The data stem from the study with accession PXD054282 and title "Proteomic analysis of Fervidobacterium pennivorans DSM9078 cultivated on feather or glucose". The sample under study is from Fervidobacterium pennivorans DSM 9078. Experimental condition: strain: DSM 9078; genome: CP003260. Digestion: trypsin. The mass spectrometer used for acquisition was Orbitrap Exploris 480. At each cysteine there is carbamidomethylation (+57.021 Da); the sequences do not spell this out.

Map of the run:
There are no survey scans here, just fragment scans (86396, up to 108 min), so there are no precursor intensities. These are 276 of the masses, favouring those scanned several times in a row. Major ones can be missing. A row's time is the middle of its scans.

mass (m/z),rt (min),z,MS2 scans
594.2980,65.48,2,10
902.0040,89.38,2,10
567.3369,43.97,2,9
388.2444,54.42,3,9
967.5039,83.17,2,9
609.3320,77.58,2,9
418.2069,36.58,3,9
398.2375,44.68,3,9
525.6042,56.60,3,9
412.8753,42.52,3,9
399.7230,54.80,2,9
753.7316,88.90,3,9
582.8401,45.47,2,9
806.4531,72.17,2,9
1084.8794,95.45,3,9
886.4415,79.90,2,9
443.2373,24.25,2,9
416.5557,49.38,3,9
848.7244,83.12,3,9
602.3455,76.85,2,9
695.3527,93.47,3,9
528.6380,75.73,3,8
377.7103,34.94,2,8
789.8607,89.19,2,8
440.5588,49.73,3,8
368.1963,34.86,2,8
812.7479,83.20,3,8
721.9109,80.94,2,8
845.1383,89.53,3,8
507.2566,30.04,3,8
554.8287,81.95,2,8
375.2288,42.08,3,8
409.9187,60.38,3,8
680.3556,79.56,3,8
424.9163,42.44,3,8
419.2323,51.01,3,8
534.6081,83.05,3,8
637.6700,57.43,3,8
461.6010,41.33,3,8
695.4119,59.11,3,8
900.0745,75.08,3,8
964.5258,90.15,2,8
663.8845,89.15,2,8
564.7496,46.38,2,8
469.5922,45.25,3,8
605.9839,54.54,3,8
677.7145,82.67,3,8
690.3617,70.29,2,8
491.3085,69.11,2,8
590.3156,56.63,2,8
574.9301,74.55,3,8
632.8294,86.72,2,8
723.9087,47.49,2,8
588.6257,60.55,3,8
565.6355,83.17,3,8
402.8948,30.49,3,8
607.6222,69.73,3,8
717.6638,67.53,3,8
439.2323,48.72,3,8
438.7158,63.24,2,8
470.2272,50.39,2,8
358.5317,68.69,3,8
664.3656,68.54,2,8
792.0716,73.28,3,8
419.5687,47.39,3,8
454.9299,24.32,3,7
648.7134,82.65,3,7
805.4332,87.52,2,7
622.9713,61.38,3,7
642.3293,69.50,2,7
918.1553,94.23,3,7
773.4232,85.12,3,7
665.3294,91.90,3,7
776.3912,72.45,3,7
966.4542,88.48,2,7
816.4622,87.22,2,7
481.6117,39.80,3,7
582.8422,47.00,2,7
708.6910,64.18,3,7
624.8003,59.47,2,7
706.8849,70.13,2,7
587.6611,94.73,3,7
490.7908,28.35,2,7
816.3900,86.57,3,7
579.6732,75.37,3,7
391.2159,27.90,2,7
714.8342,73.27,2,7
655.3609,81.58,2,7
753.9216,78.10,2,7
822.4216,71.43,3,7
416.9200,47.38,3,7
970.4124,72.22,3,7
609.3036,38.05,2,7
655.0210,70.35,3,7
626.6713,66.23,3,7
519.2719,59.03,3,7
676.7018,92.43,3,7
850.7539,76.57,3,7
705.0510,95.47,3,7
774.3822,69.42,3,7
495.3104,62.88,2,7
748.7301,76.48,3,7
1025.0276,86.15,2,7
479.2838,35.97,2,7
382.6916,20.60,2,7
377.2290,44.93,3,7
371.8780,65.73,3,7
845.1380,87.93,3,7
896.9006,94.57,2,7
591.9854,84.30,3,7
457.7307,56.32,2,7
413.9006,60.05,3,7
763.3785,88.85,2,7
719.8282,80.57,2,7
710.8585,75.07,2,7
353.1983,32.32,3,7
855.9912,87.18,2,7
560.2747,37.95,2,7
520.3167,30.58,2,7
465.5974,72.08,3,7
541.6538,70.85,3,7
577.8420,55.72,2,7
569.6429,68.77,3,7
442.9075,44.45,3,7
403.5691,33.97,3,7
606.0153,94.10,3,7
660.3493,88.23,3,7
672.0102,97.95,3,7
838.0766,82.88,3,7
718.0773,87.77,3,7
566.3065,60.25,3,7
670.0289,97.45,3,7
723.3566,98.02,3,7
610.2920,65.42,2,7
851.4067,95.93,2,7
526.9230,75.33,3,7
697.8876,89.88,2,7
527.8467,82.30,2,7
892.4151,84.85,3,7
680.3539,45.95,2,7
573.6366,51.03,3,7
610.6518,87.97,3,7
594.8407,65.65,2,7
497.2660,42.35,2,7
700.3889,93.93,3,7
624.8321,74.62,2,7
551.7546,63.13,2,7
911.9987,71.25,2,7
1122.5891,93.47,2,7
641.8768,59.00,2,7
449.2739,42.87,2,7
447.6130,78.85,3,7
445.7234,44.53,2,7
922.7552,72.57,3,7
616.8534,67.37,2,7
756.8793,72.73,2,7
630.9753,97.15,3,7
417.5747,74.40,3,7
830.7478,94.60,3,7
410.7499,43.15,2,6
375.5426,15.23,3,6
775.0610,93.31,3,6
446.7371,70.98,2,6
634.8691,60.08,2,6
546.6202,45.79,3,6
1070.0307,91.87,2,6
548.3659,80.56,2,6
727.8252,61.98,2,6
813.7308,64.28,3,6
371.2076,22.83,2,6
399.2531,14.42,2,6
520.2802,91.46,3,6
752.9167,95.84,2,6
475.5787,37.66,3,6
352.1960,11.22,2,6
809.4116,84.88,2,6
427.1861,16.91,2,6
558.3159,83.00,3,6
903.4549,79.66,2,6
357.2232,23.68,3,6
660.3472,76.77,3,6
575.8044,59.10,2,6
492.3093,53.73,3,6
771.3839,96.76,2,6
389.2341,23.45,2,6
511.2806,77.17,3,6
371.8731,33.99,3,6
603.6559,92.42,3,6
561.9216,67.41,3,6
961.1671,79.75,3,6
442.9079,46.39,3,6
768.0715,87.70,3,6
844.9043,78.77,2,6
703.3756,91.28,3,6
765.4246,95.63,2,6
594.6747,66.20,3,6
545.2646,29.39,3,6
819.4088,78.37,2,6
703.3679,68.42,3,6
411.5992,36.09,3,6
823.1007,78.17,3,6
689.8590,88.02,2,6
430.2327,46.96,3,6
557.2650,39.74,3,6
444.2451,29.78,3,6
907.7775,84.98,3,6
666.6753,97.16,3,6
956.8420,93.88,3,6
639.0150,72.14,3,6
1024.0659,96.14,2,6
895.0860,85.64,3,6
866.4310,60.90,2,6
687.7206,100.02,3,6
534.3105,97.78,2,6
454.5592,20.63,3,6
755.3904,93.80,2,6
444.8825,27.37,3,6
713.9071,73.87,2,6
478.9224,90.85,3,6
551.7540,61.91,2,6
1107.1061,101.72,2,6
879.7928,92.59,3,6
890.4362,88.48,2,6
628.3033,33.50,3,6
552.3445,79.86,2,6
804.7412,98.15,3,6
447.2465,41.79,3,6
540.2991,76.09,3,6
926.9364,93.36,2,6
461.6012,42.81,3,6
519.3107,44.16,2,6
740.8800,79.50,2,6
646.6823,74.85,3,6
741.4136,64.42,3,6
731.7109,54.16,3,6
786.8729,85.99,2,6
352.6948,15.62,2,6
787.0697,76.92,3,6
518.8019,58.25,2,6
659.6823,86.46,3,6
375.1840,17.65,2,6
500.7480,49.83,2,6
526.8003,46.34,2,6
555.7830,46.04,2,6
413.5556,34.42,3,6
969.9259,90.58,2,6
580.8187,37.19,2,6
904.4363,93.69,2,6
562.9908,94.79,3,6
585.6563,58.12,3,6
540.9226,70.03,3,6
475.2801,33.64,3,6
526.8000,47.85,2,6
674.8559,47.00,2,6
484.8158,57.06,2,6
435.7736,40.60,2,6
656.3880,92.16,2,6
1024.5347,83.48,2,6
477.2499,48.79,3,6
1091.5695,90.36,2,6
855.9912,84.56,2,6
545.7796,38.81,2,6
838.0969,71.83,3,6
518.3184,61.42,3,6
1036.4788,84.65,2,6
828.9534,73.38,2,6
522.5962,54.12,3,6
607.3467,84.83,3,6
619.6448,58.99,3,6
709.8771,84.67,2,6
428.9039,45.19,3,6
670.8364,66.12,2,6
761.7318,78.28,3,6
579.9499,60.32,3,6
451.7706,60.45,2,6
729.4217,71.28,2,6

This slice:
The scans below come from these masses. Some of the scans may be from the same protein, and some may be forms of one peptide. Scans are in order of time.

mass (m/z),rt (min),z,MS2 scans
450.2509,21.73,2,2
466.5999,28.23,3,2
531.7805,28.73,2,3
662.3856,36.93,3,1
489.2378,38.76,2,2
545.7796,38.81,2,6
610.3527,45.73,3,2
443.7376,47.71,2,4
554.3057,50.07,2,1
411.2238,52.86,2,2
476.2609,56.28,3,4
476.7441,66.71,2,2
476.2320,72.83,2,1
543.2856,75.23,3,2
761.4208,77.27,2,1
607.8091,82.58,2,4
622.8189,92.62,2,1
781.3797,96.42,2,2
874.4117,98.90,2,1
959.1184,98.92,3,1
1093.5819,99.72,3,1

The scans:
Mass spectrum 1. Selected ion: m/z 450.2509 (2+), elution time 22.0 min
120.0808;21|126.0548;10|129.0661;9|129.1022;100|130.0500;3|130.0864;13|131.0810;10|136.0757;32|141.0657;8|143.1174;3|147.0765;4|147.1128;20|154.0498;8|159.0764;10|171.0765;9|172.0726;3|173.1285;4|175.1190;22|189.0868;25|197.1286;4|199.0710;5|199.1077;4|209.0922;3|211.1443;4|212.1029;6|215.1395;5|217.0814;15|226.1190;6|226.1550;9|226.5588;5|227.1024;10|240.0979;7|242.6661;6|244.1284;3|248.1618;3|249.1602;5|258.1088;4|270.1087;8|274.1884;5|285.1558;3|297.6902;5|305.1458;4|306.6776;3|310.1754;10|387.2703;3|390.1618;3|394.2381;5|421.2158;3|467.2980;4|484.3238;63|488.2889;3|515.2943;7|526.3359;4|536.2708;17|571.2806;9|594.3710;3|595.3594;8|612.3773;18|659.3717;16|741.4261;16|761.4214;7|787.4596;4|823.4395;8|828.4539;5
What each peak is:
y4+: 484.3238
y1+: 175.1190
y5+: 612.3773
y6+: 741.4261
b2+: 159.0764
a2+: 131.0810
b3-H2O+: 270.1087
b2-H2O+: 141.0657
y5-NH3+: 595.3594
y4++: 242.6661
y7+: 828.4539
y2+: 274.1884
y4-NH3+: 467.2980
y3+: 387.2703
Candidates:
1. ASEQPLVR (confidence 0.99)
Protein: L-glutamate gamma-semialdehyde dehydrogenase (Ferpe_1995, H9UEV0)

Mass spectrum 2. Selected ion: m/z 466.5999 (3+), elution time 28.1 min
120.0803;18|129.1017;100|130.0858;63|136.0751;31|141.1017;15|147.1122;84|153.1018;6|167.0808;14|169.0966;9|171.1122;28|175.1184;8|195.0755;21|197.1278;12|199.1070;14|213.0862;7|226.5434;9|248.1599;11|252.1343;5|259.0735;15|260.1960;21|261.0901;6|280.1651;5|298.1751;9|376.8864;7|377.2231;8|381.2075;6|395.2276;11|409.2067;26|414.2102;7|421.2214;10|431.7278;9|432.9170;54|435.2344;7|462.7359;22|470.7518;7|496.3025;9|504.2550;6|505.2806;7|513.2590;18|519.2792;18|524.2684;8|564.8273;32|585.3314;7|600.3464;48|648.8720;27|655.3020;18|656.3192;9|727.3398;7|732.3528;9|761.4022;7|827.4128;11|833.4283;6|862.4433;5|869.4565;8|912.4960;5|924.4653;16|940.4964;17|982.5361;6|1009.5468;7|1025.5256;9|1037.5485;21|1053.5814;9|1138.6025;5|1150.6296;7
What each peak is:
y1-H2O+: 129.1017
y1+: 147.1122
y1-NH3+: 130.0858
y11+++: 432.9170
y10++: 600.3464
y9++: 564.8273
Y immonium: 136.0751
a2+: 171.1122
y11++: 648.8720
y2+: 260.1960
int. EYLL: 519.2792
b9++: 513.2590
b2+: 199.1070
b8++: 431.7278
y8++: 496.3025
y9+++ iso1: 377.2231
y9+++: 376.8864
b9-H2O++: 504.2550
b10+: 1138.6025
b3-H2O+: 252.1343
b8+: 862.4433
Candidates:
1. TPAHVRAEYLLK (confidence 0.99)
Protein: L-glutamate gamma-semialdehyde dehydrogenase (Ferpe_1995, H9UEV0)

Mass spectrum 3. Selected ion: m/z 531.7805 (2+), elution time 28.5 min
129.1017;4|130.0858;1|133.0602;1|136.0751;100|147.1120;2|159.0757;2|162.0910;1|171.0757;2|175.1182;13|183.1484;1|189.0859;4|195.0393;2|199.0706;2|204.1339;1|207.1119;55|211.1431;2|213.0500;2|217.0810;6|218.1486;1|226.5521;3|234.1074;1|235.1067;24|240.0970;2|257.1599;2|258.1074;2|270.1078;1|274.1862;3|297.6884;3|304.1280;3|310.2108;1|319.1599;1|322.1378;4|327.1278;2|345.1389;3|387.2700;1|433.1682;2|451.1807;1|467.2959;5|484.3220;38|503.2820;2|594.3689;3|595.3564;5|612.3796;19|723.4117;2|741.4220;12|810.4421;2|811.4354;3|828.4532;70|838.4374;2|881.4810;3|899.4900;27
Compared with scan 1, the neutral mass is about 163.06 Da heavier. Shared peaks include scan 1's y1+, y2+, y3+, y4+, y5+, y6+ and y7+. Moved by the same mass: scan 1's b2+ to 322.1378 (b3+ here).
What each peak is:
Y immonium: 136.0751
y7+: 828.4532
a2+: 207.1119
y4+: 484.3220
y8+: 899.4900
b2+: 235.1067
y5+: 612.3796
y1+: 175.1182
y6+: 741.4220
int. SE: 217.0810
y4-NH3+: 467.2959
y5-NH3+: 595.3564
int. SE-CO: 189.0859
b3+: 322.1378
y8-H2O+: 881.4810
int. SEQ: 345.1389
y2+: 274.1862
b3-H2O+: 304.1280
y7-H2O+: 810.4421
int. PL: 211.1431
int. SE-H2O: 199.0706
y6-H2O+: 723.4117
b4-H2O+: 433.1682
int. AS: 159.0757
int. EQ: 258.1074
int. EQ-H2O: 240.0970
int. SEQ-H2O: 327.1278
y2-NH3+: 257.1599
y3+: 387.2700
int. PLV: 310.2108
b4+: 451.1807
int. PL-CO: 183.1484
Candidates:
1. YASEQPLVR (confidence 0.99)
Protein: L-glutamate gamma-semialdehyde dehydrogenase (Ferpe_1995, H9UEV0)

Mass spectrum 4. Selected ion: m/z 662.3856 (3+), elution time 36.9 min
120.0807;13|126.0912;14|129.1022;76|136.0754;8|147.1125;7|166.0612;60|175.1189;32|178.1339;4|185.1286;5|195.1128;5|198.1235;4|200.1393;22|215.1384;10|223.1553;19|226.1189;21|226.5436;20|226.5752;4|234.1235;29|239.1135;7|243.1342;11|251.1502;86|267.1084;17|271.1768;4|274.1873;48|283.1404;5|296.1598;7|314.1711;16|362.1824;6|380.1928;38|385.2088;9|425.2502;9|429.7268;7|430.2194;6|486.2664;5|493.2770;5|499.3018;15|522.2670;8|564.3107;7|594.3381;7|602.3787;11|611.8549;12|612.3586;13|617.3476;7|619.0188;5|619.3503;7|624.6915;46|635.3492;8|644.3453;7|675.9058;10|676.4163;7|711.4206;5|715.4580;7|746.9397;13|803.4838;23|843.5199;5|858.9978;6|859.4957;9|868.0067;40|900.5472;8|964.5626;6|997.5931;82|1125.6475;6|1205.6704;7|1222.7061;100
What each peak is:
y10+: 1222.7061
b2+: 251.1502
y8+: 997.5931
y16+++: 624.6915
y15++: 868.0067
b3+: 380.1928
y1+: 175.1189
y14++: 803.4838
y3-NH3++: 200.1393
int. PQ: 226.1189
a2+: 223.1553
int. HE: 267.1084
int. ELA: 314.1711
y8++: 499.3018
y13++: 746.9397
y10++ iso1: 612.3586
y10++: 611.8549
y4+: 602.3787
int. EL: 243.1342
int. EL-CO: 215.1384
y11++: 675.9058
y15-NH3++: 859.4957
int. AKPQ: 425.2502
int. ELAA: 385.2088
b6+: 635.3492
y7+: 900.5472
b6-H2O+: 617.3476
b5+: 564.3107
int. ELA-H2O: 296.1598
y5+: 715.4580
y10-NH3+: 1205.6704
int. HE-CO: 239.1135
y15-H2O++: 858.9978
b3-H2O+: 362.1824
y9+: 1125.6475
b9-NH3++: 486.2664
int. QPG: 283.1404
b4+: 493.2770
y12++: 711.4206
y6+: 843.5199
int. LA: 185.1286
int. AAK: 271.1768
int. PQ-CO: 198.1235
Candidates:
1. IHELAAKPQPGQIWIKR (confidence 0.99)
Protein: L-glutamate gamma-semialdehyde dehydrogenase (Ferpe_1995, H9UEV0)

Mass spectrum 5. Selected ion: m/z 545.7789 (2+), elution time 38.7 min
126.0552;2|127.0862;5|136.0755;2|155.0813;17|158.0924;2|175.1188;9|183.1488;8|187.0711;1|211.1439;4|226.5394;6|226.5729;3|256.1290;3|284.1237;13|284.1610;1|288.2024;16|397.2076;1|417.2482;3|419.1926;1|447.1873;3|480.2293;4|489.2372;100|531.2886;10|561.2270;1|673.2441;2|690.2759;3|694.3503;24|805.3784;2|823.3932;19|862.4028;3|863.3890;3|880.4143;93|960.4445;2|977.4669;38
What each peak is:
y8++: 489.2372
y7+: 880.4143
y8+: 977.4669
y5+: 694.3503
y6+: 823.3932
int. PG: 155.0813
y2+: 288.2024
int. PGE: 284.1237
y4+: 531.2886
y1+: 175.1188
a2+: 183.1488
int. PG-CO: 127.0862
y8-H2O++: 480.2293
b2+: 211.1439
int. PGEY: 447.1873
y3+: 417.2482
int. PGEYNE: 690.2759
y7-NH3+: 863.3890
y7-H2O+: 862.4028
Y immonium: 136.0755
y8-NH3+: 960.4445
y1-NH3+: 158.0924
y6-H2O+: 805.3784
int. PGEYN: 561.2270
int. GE: 187.0711
b4+: 397.2076
Candidates:
1. IPGEYNELR (confidence 0.99)
Protein: L-glutamate gamma-semialdehyde dehydrogenase (Ferpe_1995, H9UEV0)

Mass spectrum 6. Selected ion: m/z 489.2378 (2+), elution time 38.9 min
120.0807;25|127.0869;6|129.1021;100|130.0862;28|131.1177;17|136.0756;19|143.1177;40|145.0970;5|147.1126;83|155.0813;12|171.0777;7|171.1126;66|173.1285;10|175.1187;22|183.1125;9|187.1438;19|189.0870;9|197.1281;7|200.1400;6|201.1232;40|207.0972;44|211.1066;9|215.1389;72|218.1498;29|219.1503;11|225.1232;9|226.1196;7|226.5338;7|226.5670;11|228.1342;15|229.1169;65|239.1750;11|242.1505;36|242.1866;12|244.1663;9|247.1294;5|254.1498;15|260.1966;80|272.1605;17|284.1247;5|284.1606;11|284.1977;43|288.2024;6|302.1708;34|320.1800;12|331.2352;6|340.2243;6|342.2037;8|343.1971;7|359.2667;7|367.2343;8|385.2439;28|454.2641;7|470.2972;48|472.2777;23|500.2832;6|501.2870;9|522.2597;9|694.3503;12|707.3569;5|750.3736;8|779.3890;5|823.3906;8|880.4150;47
Relative to scan 5, this peptide measures about 113.08 Da lighter. Recurring here: that scan's y1+, y2+, y5+, y6+ and y7+. Shifted by that mass: scan 5's b4+ to 284.1247 (b3+ here).
What each peak is:
y7+: 880.4150
y1+: 175.1187
Y immonium: 136.0756
b2+: 155.0813
y5+: 694.3503
y6+: 823.3906
y2+: 288.2024
a2+: 127.0869
b3+: 284.1247
Candidates:
1. PGEYNELR (confidence 0.60)
2. anything else (confidence 0.40)
Protein: L-glutamate gamma-semialdehyde dehydrogenase (Ferpe_1995, H9UEV0), if the peptide is right

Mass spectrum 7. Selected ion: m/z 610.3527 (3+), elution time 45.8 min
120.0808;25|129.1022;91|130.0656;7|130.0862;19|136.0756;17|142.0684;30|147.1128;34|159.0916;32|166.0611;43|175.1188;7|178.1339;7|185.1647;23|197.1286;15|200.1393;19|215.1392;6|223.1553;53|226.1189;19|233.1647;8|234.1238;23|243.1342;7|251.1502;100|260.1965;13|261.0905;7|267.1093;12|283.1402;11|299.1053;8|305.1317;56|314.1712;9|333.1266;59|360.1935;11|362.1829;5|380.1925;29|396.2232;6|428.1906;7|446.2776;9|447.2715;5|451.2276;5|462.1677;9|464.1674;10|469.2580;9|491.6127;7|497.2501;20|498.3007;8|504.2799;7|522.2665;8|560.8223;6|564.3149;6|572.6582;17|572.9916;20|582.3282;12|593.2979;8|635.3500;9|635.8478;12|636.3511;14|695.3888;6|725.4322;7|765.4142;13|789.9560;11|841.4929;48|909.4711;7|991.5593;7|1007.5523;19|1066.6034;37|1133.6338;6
Compared with scan 4, this peptide measures about 156.10 Da lighter. Recurring here: scan 4's b2+, b3+, b5+ and b6+. Shifted by that mass, divided by the ion's charge: that scan's y4+ to 446.2776 (y3+ here), y8+ to 841.4929 (y7+ here), y10+ to 1066.6034 (y9+ here), y14++ to 725.4322 (y13++ here), y15++ to 789.9560 (y14++ here).
What each peak is:
b2+: 251.1502
y1-H2O+: 129.1022
a2+: 223.1553
y7+: 841.4929
y9+: 1066.6034
y1+: 147.1128
W immonium: 159.0916
b3+: 380.1925
y15+++ iso1: 572.9916
y1-NH3+: 130.0862
y15+++: 572.6582
b12++ iso1: 636.3511
y2+: 260.1965
b12++: 635.8478
y14++: 789.9560
int. QPG: 283.1402
int. ELA: 314.1712
y3+: 446.2776
b6+: 635.3500
y13++: 725.4322
int. PGQI: 396.2232
int. PGQIWI: 695.3888
b5+: 564.3149
b3-H2O+: 362.1829
int. HELA: 451.2276
Candidates:
1. IHELAAKPQPGQIWIK (confidence 0.99)
Protein: L-glutamate gamma-semialdehyde dehydrogenase (Ferpe_1995, H9UEV0)

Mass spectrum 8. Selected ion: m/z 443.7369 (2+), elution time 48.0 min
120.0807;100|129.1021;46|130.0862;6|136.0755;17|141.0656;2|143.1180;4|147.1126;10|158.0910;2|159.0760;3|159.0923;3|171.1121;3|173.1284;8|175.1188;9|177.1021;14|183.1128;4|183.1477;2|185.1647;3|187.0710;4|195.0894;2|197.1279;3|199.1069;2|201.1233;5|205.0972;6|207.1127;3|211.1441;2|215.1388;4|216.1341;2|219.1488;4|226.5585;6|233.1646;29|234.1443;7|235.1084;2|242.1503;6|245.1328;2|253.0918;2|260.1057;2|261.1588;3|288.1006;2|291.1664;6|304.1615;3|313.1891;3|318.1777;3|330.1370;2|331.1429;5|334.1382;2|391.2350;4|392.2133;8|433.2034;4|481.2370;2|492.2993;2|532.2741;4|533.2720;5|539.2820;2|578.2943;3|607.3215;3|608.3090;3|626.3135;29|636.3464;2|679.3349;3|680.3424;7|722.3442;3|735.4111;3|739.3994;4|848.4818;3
What each peak is:
F immonium: 120.0807
y1-H2O+: 129.1021
a2+: 233.1646
y6+: 626.3135
y1+: 147.1126
y4+: 392.2133
int. IS-CO: 173.1284
y2+: 234.1443
y3+: 291.1664
y1-NH3+: 130.0862
int. IS: 201.1233
y7+: 739.3994
int. IS-H2O: 183.1128
int. SF-CO: 207.1127
y6-H2O+: 608.3090
b2+: 261.1588
int. TG: 159.0760
b7-H2O+: 722.3442
b5-H2O+: 578.2943
int. SF: 235.1084
y5+: 539.2820
y2-H2O+: 216.1341
int. TG-H2O: 141.0656
Candidates:
1. FISFTGSK (confidence 0.99)
Protein: L-glutamate gamma-semialdehyde dehydrogenase (Ferpe_1995, H9UEV0)

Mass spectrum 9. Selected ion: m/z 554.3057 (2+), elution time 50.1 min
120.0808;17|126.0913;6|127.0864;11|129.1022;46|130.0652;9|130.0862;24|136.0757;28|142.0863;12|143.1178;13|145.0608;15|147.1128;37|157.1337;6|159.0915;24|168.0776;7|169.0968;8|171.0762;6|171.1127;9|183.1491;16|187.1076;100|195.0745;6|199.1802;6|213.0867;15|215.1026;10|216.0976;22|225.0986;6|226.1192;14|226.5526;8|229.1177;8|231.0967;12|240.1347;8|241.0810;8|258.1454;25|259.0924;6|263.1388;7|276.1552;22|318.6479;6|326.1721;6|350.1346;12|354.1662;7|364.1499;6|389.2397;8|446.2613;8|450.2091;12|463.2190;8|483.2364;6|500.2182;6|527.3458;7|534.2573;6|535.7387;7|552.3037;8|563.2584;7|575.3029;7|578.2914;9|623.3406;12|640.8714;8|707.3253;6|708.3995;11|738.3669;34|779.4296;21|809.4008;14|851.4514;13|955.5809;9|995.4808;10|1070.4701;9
What each peak is:
y1-H2O+: 129.1022
y1+: 147.1128
Y immonium: 136.0757
y1-NH3+: 130.0862
b3+: 216.0976
y7+: 779.4296
b2+: 145.0608
y6+: 708.3995
Candidates:
1. SGALAGEYLVK (confidence 0.80)
2. EKAKEFVEK (confidence 0.10)
Different peptides fit this precursor.
Protein: L-glutamate gamma-semialdehyde dehydrogenase (Ferpe_1995, H9UEV0), if the peptide is right

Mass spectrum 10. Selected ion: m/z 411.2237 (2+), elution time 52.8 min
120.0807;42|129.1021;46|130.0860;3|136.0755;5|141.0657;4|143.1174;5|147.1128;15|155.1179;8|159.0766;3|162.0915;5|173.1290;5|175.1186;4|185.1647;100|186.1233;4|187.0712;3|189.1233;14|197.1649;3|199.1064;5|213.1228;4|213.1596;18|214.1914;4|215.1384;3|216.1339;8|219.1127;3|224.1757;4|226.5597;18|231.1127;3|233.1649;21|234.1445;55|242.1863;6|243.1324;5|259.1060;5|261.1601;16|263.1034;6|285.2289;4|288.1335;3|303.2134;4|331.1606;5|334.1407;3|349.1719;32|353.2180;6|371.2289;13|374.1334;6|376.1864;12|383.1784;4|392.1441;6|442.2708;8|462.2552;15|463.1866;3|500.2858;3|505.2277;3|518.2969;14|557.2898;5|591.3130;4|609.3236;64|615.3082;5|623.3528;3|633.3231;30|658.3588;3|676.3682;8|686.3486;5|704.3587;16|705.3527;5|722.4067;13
What each peak is:
F immonium: 120.0807
b5+: 633.3231
b6+: 704.3587
y2+: 189.1233
b4+: 518.2969
b3+: 371.2289
a6+: 676.3682
b3-H2O+: 353.2180
b2+: 242.1863
int. EFD-H2O: 374.1334
int. EFD: 392.1441
b6-H2O+: 686.3486
b5-H2O+: 615.3082
a2+: 214.1914
b2-H2O+: 224.1757
int. LEFD: 505.2277
b4-H2O+: 500.2858
int. FDA: 334.1407
Candidates:
1. KLEFDAV (confidence 0.95)
Protein: L-glutamate gamma-semialdehyde dehydrogenase (Ferpe_1995, H9UEV0)

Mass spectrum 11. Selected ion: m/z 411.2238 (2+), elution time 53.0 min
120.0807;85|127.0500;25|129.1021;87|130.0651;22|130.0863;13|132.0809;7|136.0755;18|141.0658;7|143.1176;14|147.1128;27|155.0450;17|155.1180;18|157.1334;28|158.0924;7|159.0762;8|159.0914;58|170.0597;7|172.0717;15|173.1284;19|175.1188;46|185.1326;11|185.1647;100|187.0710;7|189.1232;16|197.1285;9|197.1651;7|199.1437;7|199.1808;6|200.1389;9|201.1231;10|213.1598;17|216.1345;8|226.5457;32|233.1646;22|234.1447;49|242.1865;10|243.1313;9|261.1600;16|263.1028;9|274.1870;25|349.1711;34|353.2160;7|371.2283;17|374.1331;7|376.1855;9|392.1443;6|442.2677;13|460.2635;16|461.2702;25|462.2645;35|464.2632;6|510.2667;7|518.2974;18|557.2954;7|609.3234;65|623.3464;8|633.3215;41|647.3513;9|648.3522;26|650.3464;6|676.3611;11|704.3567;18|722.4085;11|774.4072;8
The same precursor as scan 10 and at about the same time. Shared peaks include scan 10's b2+, b3+, b4+, b5+, b6+ and y2+.
What each peak is:
F immonium: 120.0807
b5+: 633.3215
b4+: 518.2974
b6+: 704.3567
b3+: 371.2283
y2+: 189.1232
a6+: 676.3611
b2+: 242.1865
b3-H2O+: 353.2160
Candidates:
1. KLEFDAV (confidence 0.60)
2. anything else (confidence 0.40)
Protein: L-glutamate gamma-semialdehyde dehydrogenase (Ferpe_1995, H9UEV0), if the peptide is right

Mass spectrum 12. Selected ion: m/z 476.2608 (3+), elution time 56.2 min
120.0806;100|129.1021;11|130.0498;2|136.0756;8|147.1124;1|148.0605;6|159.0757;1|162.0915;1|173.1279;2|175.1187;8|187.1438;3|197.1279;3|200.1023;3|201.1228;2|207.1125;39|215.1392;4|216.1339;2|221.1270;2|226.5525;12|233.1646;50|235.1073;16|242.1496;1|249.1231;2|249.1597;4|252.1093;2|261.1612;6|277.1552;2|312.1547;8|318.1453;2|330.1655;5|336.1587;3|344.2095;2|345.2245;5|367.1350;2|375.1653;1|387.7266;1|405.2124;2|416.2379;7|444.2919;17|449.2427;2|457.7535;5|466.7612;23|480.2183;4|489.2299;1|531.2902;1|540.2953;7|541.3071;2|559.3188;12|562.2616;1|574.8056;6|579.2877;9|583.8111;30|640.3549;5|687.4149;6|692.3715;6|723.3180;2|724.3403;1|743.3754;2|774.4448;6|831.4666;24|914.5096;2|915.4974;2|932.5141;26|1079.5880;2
Compared with scan 8, the neutral mass is about 540.30 Da heavier. Shared peaks include that scan's b2+. Moved by the same mass: scan 8's y1+ to 687.4149 (y6+ here), y2+ to 774.4448 (y7+ here), y3+ to 831.4666 (y8+ here), y4+ to 932.5141 (y9+ here), y5+ to 1079.5880 (y10+ here).
What each peak is:
F immonium: 120.0806
a2+: 233.1646
int. SF-CO: 207.1125
y11++: 583.8111
y9+: 932.5141
y8+: 831.4666
y9++: 466.7612
y4+: 444.2919
int. SF: 235.1073
y5+: 559.3188
y1+: 175.1187
y10++: 540.2953
y8++: 416.2379
y7+: 774.4448
y6+: 687.4149
b2+: 261.1612
y11-H2O++: 574.8056
y9-H2O++: 457.7535
y3+: 345.2245
y12++: 640.3549
y5-H2O+: 541.3071
y10+: 1079.5880
int. FT: 249.1231
y9-H2O+: 914.5096
int. IS: 201.1228
int. IS-CO: 173.1279
int. SK: 216.1339
int. FT-CO: 221.1270
y6++: 344.2095
int. TG: 159.0757
y7++: 387.7266
y10-H2O++: 531.2902
Candidates:
1. FISFTGSKDVGLR (confidence 0.99)
Protein: L-glutamate gamma-semialdehyde dehydrogenase (Ferpe_1995, H9UEV0)

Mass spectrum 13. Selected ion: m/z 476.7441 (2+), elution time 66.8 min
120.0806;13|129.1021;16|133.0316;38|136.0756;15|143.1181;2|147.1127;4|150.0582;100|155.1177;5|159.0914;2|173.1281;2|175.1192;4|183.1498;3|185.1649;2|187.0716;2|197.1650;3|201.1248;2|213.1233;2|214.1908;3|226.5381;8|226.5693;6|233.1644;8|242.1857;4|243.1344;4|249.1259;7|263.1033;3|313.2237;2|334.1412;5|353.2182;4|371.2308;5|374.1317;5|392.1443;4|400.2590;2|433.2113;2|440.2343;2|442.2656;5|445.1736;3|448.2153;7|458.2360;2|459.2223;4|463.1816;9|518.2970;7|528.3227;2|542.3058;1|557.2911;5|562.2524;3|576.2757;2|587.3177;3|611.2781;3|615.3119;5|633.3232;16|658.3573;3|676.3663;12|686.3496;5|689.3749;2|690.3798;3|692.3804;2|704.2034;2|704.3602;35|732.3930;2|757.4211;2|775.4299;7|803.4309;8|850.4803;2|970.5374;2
Compared with scan 10, this peptide measures about 131.04 Da heavier. Shared peaks include that scan's b2+, b3+, b4+, b5+ and b6+.
What each peak is:
y1+: 150.0582
b6+: 704.3602
b5+: 633.3232
F immonium: 120.0806
a6+: 676.3663
int. EFDA: 463.1816
b7+: 803.4309
a7+: 775.4299
b4+: 518.2970
y2+: 249.1259
b3+: 371.2308
b6-H2O+: 686.3496
int. EFD-H2O: 374.1317
b5-H2O+: 615.3119
int. FDA: 334.1412
int. EFD: 392.1443
int. LE: 243.1344
b2+: 242.1857
b3-H2O+: 353.2182
a2+: 214.1908
int. FD: 263.1033
int. DA: 187.0716
Candidates:
1. KLEFDAVM (confidence 0.99)
Protein: L-glutamate gamma-semialdehyde dehydrogenase (Ferpe_1995, H9UEV0)

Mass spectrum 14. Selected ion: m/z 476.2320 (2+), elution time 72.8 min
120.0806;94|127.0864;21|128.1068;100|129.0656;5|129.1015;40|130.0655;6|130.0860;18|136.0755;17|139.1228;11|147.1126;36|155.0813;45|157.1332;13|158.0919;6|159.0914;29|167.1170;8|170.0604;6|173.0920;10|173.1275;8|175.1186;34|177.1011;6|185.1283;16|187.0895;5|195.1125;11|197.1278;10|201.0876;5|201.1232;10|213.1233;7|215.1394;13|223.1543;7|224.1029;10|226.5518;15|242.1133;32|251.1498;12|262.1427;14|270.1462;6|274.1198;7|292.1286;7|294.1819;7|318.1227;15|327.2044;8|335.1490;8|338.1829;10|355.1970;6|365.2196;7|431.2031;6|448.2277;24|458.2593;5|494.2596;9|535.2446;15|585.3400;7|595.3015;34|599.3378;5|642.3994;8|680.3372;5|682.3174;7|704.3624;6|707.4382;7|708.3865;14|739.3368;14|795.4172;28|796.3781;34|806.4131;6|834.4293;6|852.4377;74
What each peak is:
F immonium: 120.0806
y1-H2O+: 129.1015
y1+: 147.1126
W immonium: 159.0914
y1-NH3+: 130.0860
a2+: 173.0920
y4+: 494.2596
y2+: 294.1819
y3+: 365.2196
b2+: 201.0876
y5+: 680.3372
Candidates:
1. EAAWEAFK (confidence 0.90)
Protein: L-glutamate gamma-semialdehyde dehydrogenase (Ferpe_1995, H9UEV0)

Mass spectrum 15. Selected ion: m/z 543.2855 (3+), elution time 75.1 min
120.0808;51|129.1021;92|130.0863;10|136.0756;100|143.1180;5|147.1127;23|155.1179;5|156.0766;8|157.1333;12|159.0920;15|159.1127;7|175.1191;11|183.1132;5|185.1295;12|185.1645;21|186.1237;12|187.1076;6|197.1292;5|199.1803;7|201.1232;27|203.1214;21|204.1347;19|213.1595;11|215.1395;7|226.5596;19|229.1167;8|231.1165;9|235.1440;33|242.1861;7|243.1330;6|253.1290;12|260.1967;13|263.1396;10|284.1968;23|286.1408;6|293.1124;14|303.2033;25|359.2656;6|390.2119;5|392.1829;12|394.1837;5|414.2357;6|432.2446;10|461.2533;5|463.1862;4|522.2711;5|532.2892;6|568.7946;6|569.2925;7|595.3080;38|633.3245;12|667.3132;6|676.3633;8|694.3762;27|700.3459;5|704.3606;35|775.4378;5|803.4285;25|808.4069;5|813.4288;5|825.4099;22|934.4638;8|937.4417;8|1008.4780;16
Compared with scan 13, this peptide measures about 675.36 Da heavier. Shared peaks include that scan's b2+, b5+, b6+ and b7+. Moved by the same mass: that scan's y1+ to 825.4099 (y7+ here).
What each peak is:
Y immonium: 136.0756
y1-H2O+: 129.1021
F immonium: 120.0808
y5+: 595.3080
b6+: 704.3606
int. VY-CO: 235.1440
int. EV-CO: 201.1232
y6+: 694.3762
b7+: 803.4285
y3+: 303.2033
y1+: 147.1127
y7+: 825.4099
int. VM-CO: 203.1214
y2+: 204.1347
int. YE: 293.1124
b5+: 633.3245
int. VYE: 392.1829
y2-H2O+: 186.1237
y1-NH3+: 130.0863
int. VY: 263.1396
y4+: 432.2446
int. VM: 231.1165
int. EV: 229.1167
b8+: 934.4638
y6-H2O+: 676.3633
int. LE-CO: 215.1395
b2+: 242.1861
int. LE: 243.1330
int. DAV: 286.1408
y4-H2O+: 414.2357
y2-NH3+: 187.1076
a7+: 775.4378
Candidates:
1. KLEFDAVMVYEVGK (confidence 0.99)
Protein: L-glutamate gamma-semialdehyde dehydrogenase (Ferpe_1995, H9UEV0)

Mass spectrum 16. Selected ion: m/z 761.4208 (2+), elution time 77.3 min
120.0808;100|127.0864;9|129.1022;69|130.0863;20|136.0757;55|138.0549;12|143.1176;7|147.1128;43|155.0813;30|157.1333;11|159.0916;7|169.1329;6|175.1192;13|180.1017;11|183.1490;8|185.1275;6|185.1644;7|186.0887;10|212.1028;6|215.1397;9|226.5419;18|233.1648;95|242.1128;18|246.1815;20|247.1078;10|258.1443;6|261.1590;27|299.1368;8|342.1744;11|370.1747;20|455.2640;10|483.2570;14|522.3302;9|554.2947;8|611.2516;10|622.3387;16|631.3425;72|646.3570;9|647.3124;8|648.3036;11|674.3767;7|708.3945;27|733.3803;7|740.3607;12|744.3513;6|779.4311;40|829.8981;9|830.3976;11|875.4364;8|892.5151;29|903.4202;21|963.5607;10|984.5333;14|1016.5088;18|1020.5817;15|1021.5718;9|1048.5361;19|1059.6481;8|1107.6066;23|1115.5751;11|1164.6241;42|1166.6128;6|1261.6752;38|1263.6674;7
What each peak is:
F immonium: 120.0808
a2+: 233.1648
y13++: 631.3425
y1-H2O+: 129.1022
Y immonium: 136.0757
y1+: 147.1128
y12+: 1164.6241
y7+: 779.4311
y13+: 1261.6752
int. PG: 155.0813
y8+: 892.5151
b2+: 261.1590
y6+: 708.3945
y11+: 1107.6066
int. PGSGA: 370.1747
y2+: 246.1815
y1-NH3+: 130.0863
int. PGS: 242.1128
y13-H2O++: 622.3387
y10+: 1020.5817
int. PGSGAL: 483.2570
int. AL-CO: 157.1333
y9+: 963.5607
y4+: 522.3302
int. PG-CO: 127.0864
int. PGSG: 299.1368
int. AL: 185.1275
Candidates:
1. FLPGSGALAGEYLVK (confidence 0.99)
Protein: L-glutamate gamma-semialdehyde dehydrogenase (Ferpe_1995, H9UEV0)

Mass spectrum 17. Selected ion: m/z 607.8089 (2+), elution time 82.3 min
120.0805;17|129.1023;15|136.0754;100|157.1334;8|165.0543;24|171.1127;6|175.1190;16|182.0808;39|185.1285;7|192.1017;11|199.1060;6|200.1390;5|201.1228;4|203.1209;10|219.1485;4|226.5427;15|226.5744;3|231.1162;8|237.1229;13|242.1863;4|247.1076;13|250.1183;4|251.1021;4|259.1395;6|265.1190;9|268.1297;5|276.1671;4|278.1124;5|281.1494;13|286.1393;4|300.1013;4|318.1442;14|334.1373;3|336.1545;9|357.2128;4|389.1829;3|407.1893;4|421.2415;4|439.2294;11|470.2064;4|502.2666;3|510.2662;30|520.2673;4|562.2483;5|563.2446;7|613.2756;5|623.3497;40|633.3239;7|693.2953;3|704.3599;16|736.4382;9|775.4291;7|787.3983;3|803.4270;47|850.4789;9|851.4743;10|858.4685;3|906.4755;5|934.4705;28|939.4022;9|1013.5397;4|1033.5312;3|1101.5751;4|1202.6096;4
Relative to scan 13, this peptide measures about 262.13 Da heavier. Shared peaks include that scan's b2+, b5+, b6+ and b7+.
What each peak is:
Y immonium: 136.0754
b7+: 803.4270
y1+: 182.0808
b8+: 934.4705
F immonium: 120.0805
b6+: 704.3599
y2+: 281.1494
a7+: 775.4291
b5+: 633.3239
a8+: 906.4755
b2+: 242.1863
int. DAV: 286.1393
int. FDA: 334.1373
b9+: 1033.5312
Candidates:
1. KLEFDAVMVY (confidence 0.99)
Protein: L-glutamate gamma-semialdehyde dehydrogenase (Ferpe_1995, H9UEV0)

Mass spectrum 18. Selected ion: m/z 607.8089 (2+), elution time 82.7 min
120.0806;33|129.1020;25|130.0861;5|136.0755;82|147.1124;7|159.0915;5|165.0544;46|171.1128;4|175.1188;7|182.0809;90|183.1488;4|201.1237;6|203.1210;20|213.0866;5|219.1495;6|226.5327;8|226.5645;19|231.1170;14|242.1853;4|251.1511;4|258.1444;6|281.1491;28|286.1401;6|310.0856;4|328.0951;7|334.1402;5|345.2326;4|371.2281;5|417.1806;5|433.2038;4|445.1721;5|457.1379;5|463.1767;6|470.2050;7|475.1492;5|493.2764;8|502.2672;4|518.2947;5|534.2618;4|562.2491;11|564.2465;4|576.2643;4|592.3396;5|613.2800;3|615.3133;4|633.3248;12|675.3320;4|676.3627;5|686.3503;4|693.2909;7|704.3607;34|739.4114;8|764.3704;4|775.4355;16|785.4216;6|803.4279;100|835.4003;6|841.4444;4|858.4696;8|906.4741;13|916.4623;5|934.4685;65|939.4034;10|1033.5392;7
Same precursor as scan 17 and at about the same time. The peaks in common include scan 17's b2+, b5+, b6+, b7+, b8+, b9+, y1+ and y2+.
What each peak is:
b7+: 803.4279
y1+: 182.0809
Y immonium: 136.0755
b8+: 934.4685
b6+: 704.3607
F immonium: 120.0806
y2+: 281.1491
int. VM-CO: 203.1210
a7+: 775.4355
int. VM: 231.1170
a8+: 906.4741
b5+: 633.3248
b9+: 1033.5392
int. DAV: 286.1401
b7-H2O+: 785.4216
b8-H2O+: 916.4623
b3+: 371.2281
a6+: 676.3627
b4+: 518.2947
int. DAVM: 417.1806
int. FDA: 334.1402
b5-H2O+: 615.3133
b2+: 242.1853
b6-H2O+: 686.3503
int. AV: 171.1128
Candidates:
1. KLEFDAVMVY (confidence 0.99)
Protein: L-glutamate gamma-semialdehyde dehydrogenase (Ferpe_1995, H9UEV0)

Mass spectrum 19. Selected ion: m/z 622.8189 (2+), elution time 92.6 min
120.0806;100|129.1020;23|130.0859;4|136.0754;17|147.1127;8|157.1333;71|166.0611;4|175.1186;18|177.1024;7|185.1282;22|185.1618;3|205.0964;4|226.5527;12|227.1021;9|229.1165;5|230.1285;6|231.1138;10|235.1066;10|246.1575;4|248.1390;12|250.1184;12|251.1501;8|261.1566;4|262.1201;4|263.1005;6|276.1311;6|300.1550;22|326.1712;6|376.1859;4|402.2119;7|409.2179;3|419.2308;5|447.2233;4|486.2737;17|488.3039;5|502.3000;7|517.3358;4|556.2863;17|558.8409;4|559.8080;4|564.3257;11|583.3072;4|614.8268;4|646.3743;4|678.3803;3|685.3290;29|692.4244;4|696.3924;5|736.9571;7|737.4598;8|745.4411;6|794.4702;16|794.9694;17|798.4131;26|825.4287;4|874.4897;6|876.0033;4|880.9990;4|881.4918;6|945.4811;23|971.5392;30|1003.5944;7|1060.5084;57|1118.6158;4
What each peak is:
F immonium: 120.0806
a2+: 157.1333
y8+: 1060.5084
y5+: 685.3290
y6+: 798.4131
y7+: 945.4811
b3+: 300.1550
b2+: 185.1282
y1+: 175.1186
Y immonium: 136.0754
y4+: 556.2863
int. YA: 235.1066
int. DF: 263.1005
int. ID: 229.1165
a4+: 419.2308
b4+: 447.2233
y2+: 246.1575
int. IDF: 376.1859
y3+: 409.2179
Candidates:
1. AIDFLEFYAR (confidence 0.99)
Protein: L-glutamate gamma-semialdehyde dehydrogenase (Ferpe_1995, H9UEV0)

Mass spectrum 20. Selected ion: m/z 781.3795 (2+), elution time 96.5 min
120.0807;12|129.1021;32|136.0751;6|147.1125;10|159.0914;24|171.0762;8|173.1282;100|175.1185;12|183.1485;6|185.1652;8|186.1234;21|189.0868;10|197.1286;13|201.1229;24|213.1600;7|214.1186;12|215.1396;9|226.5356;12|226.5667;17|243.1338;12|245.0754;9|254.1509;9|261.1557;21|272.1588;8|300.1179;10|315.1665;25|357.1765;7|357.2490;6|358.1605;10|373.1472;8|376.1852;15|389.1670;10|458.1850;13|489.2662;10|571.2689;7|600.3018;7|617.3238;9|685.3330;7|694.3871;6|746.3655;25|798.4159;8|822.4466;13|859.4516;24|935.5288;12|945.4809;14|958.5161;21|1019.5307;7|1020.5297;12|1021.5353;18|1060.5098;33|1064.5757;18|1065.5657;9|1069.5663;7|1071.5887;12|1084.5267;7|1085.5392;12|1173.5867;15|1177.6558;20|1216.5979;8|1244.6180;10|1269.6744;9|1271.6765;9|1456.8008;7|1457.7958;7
Against scan 19, this peptide measures about 317.12 Da heavier. Shared peaks include that scan's y1+, y5+, y6+, y7+ and y8+.
What each peak is:
y8+: 1060.5098
y9+: 1173.5867
y7+: 945.4809
y1+: 175.1185
F immonium: 120.0807
b4+: 389.1670
b3-H2O+: 300.1179
y10+: 1244.6180
b2+: 189.0868
b2-H2O+: 171.0762
y6+: 798.4159
y5+: 685.3330
Y immonium: 136.0751
Candidates:
1. TSEAIDFLEFYAR (confidence 0.99)
Protein: L-glutamate gamma-semialdehyde dehydrogenase (Ferpe_1995, H9UEV0)

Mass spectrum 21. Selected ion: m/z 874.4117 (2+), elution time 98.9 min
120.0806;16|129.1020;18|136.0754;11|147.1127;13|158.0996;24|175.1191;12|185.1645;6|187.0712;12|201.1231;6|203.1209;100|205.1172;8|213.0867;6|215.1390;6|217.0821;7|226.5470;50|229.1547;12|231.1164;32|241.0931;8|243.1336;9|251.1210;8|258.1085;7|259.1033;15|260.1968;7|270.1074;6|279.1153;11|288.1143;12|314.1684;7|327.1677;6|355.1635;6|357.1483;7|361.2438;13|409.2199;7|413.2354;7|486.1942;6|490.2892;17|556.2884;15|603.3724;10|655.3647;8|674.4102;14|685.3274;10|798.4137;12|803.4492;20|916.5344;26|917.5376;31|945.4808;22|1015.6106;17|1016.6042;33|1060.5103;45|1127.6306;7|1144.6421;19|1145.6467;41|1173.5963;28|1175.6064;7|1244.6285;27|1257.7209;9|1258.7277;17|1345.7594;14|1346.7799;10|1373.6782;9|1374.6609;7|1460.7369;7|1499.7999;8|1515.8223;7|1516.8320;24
Compared with scan 20, the neutral mass is about 186.06 Da heavier. Recurring here: that scan's y1+, y5+, y6+, y7+, y8+, y9+ and y10+.
What each peak is:
y8+: 1060.5103
y9+: 1173.5963
y10+: 1244.6285
y7+: 945.4808
F immonium: 120.0806
y4+: 556.2884
y6+: 798.4137
y1+: 175.1191
b2+: 187.0712
Y immonium: 136.0754
y5+: 685.3274
y11+: 1373.6782
y3+: 409.2199
int. EAI: 314.1684
b3-H2O+: 270.1074
Candidates:
1. ADTSEAIDFLEFYAR (confidence 0.99)
Protein: L-glutamate gamma-semialdehyde dehydrogenase (Ferpe_1995, H9UEV0)

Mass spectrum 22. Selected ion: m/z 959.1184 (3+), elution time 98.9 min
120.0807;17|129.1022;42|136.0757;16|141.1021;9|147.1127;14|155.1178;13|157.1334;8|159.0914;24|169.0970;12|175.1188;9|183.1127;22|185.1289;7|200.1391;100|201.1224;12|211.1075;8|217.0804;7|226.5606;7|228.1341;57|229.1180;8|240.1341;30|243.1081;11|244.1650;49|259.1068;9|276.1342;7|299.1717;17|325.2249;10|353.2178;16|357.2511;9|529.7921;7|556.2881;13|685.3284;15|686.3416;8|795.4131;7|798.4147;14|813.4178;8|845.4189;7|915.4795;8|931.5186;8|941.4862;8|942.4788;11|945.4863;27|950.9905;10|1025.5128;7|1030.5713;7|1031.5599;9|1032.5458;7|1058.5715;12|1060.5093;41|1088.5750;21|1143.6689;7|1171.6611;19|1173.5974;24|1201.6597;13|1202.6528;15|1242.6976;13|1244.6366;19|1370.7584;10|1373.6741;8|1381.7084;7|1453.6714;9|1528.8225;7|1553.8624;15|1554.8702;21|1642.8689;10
Relative to scan 21, the neutral mass is about 1127.52 Da heavier. Recurring here: that scan's y4+, y5+, y6+, y7+, y8+, y9+, y10+ and y11+.
What each peak is:
y8+: 1060.5093
y7+: 945.4863
y9+: 1173.5974
W immonium: 159.0914
y10+: 1244.6366
F immonium: 120.0807
Y immonium: 136.0757
y5+: 685.3284
y6+: 798.4147
y4+: 556.2881
a2+: 201.1224
b8+: 942.4788
y1+: 175.1188
b7+: 813.4178
y11+: 1373.6741
b2+: 229.1180
b2-H2O+: 211.1075
b7-H2O+: 795.4131
Candidates:
1. EVGKNWVEADADTSEAIDFLEFYAR (confidence 0.99)
Protein: L-glutamate gamma-semialdehyde dehydrogenase (Ferpe_1995, H9UEV0)

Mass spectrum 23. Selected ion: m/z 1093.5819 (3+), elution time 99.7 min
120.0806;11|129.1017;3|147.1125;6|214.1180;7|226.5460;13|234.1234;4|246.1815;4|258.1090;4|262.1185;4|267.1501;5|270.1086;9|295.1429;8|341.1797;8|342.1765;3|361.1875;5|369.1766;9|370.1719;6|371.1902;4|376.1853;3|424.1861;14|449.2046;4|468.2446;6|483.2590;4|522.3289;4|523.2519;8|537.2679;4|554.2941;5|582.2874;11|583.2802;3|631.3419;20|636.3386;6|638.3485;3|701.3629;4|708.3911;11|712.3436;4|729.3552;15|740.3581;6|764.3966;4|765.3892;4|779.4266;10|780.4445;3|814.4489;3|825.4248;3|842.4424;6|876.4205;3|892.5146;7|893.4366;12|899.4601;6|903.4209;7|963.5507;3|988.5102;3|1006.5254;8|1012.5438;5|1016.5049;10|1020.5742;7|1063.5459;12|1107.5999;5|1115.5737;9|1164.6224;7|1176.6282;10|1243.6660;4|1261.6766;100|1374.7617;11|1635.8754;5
Relative to scan 16, the neutral mass is about 1756.90 Da heavier. Shared peaks include that scan's y7+, y8+, y9+, y10+, y11+, y12+, y13+ and y13++.
What each peak is:
y13+: 1261.6766
y13++: 631.3419
b3+: 424.1861
b7+: 893.4366
b9+: 1063.5459
y14+: 1374.7617
F immonium: 120.0806
y6+: 708.3911
int. PDGVVN: 582.2874
b10+: 1176.6282
y7+: 779.4266
int. PDGV: 369.1766
int. PDG: 270.1086
b2+: 295.1429
b4+: 523.2519
b8+: 1006.5254
y12+: 1164.6224
int. VN: 214.1180
y8+: 892.5146
y10+: 1020.5742
int. PDGVV: 468.2446
y1+: 147.1125
b5+: 636.3386
int. PGSGA: 370.1719
y11+: 1107.5999
a2+: 267.1501
y16+: 1635.8754
int. VNF: 361.1875
int. LQE: 371.1902
b6+: 764.3966
int. PGSGAL: 483.2590
y4+: 522.3289
y2+: 246.1815
int. NF-CO: 234.1234
y13-H2O+: 1243.6660
int. NF: 262.1185
int. QE: 258.1090
int. FEV: 376.1853
b7-NH3+: 876.4205
y1-H2O+: 129.1017
b8-H2O+: 988.5102
y9+: 963.5507
Candidates:
1. FFEVLQEIGLPDGVVNFLPGSGALAGEYLVK (confidence 0.99)
Protein: L-glutamate gamma-semialdehyde dehydrogenase (Ferpe_1995, H9UEV0)

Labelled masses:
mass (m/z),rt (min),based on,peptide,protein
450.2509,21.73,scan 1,ASEQPLVR,L-glutamate gamma-semialdehyde dehydrogenase (H9UEV0)
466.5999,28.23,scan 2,TPAHVRAEYLLK,L-glutamate gamma-semialdehyde dehydrogenase (H9UEV0)
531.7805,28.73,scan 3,YASEQPLVR,L-glutamate gamma-semialdehyde dehydrogenase (H9UEV0)
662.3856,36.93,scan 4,IHELAAKPQPGQIWIKR,L-glutamate gamma-semialdehyde dehydrogenase (H9UEV0)
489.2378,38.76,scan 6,PGEYNELR (uncertain),"L-glutamate gamma-semialdehyde dehydrogenase (H9UEV0), if the peptide is right"
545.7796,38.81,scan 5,IPGEYNELR,L-glutamate gamma-semialdehyde dehydrogenase (H9UEV0)
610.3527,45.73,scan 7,IHELAAKPQPGQIWIK,L-glutamate gamma-semialdehyde dehydrogenase (H9UEV0)
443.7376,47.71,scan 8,FISFTGSK,L-glutamate gamma-semialdehyde dehydrogenase (H9UEV0)
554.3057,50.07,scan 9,SGALAGEYLVK (uncertain),"L-glutamate gamma-semialdehyde dehydrogenase (H9UEV0), if the peptide is right"
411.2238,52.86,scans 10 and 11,KLEFDAV,L-glutamate gamma-semialdehyde dehydrogenase (H9UEV0)
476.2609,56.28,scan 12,FISFTGSKDVGLR,L-glutamate gamma-semialdehyde dehydrogenase (H9UEV0)
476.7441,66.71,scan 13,KLEFDAVM,L-glutamate gamma-semialdehyde dehydrogenase (H9UEV0)
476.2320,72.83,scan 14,EAAWEAFK,L-glutamate gamma-semialdehyde dehydrogenase (H9UEV0)
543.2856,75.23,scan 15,KLEFDAVMVYEVGK,L-glutamate gamma-semialdehyde dehydrogenase (H9UEV0)
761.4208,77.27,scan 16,FLPGSGALAGEYLVK,L-glutamate gamma-semialdehyde dehydrogenase (H9UEV0)
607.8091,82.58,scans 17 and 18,KLEFDAVMVY,L-glutamate gamma-semialdehyde dehydrogenase (H9UEV0)
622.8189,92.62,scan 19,AIDFLEFYAR,L-glutamate gamma-semialdehyde dehydrogenase (H9UEV0)
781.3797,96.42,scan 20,TSEAIDFLEFYAR,L-glutamate gamma-semialdehyde dehydrogenase (H9UEV0)
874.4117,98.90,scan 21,ADTSEAIDFLEFYAR,L-glutamate gamma-semialdehyde dehydrogenase (H9UEV0)
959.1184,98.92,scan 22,EVGKNWVEADADTSEAIDFLEFYAR,L-glutamate gamma-semialdehyde dehydrogenase (H9UEV0)
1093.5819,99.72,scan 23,FFEVLQEIGLPDGVVNFLPGSGALAGEYLVK,L-glutamate gamma-semialdehyde dehydrogenase (H9UEV0)

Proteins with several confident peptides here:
- Scans 1, 2, 3, 4, 5, 7, 8, 10, 12, 13, 14, 15, 16, 17, 18, 19, 20, 21, 22 and 23: 19 peptides of L-glutamate gamma-semialdehyde dehydrogenase (Ferpe_1995, H9UEV0). These scans cover residues 88-95, 100-111, 120-154, 159-176, 225-255 and 261-290 of its 524 residues. Scans 6, 9 and 11 may belong here too.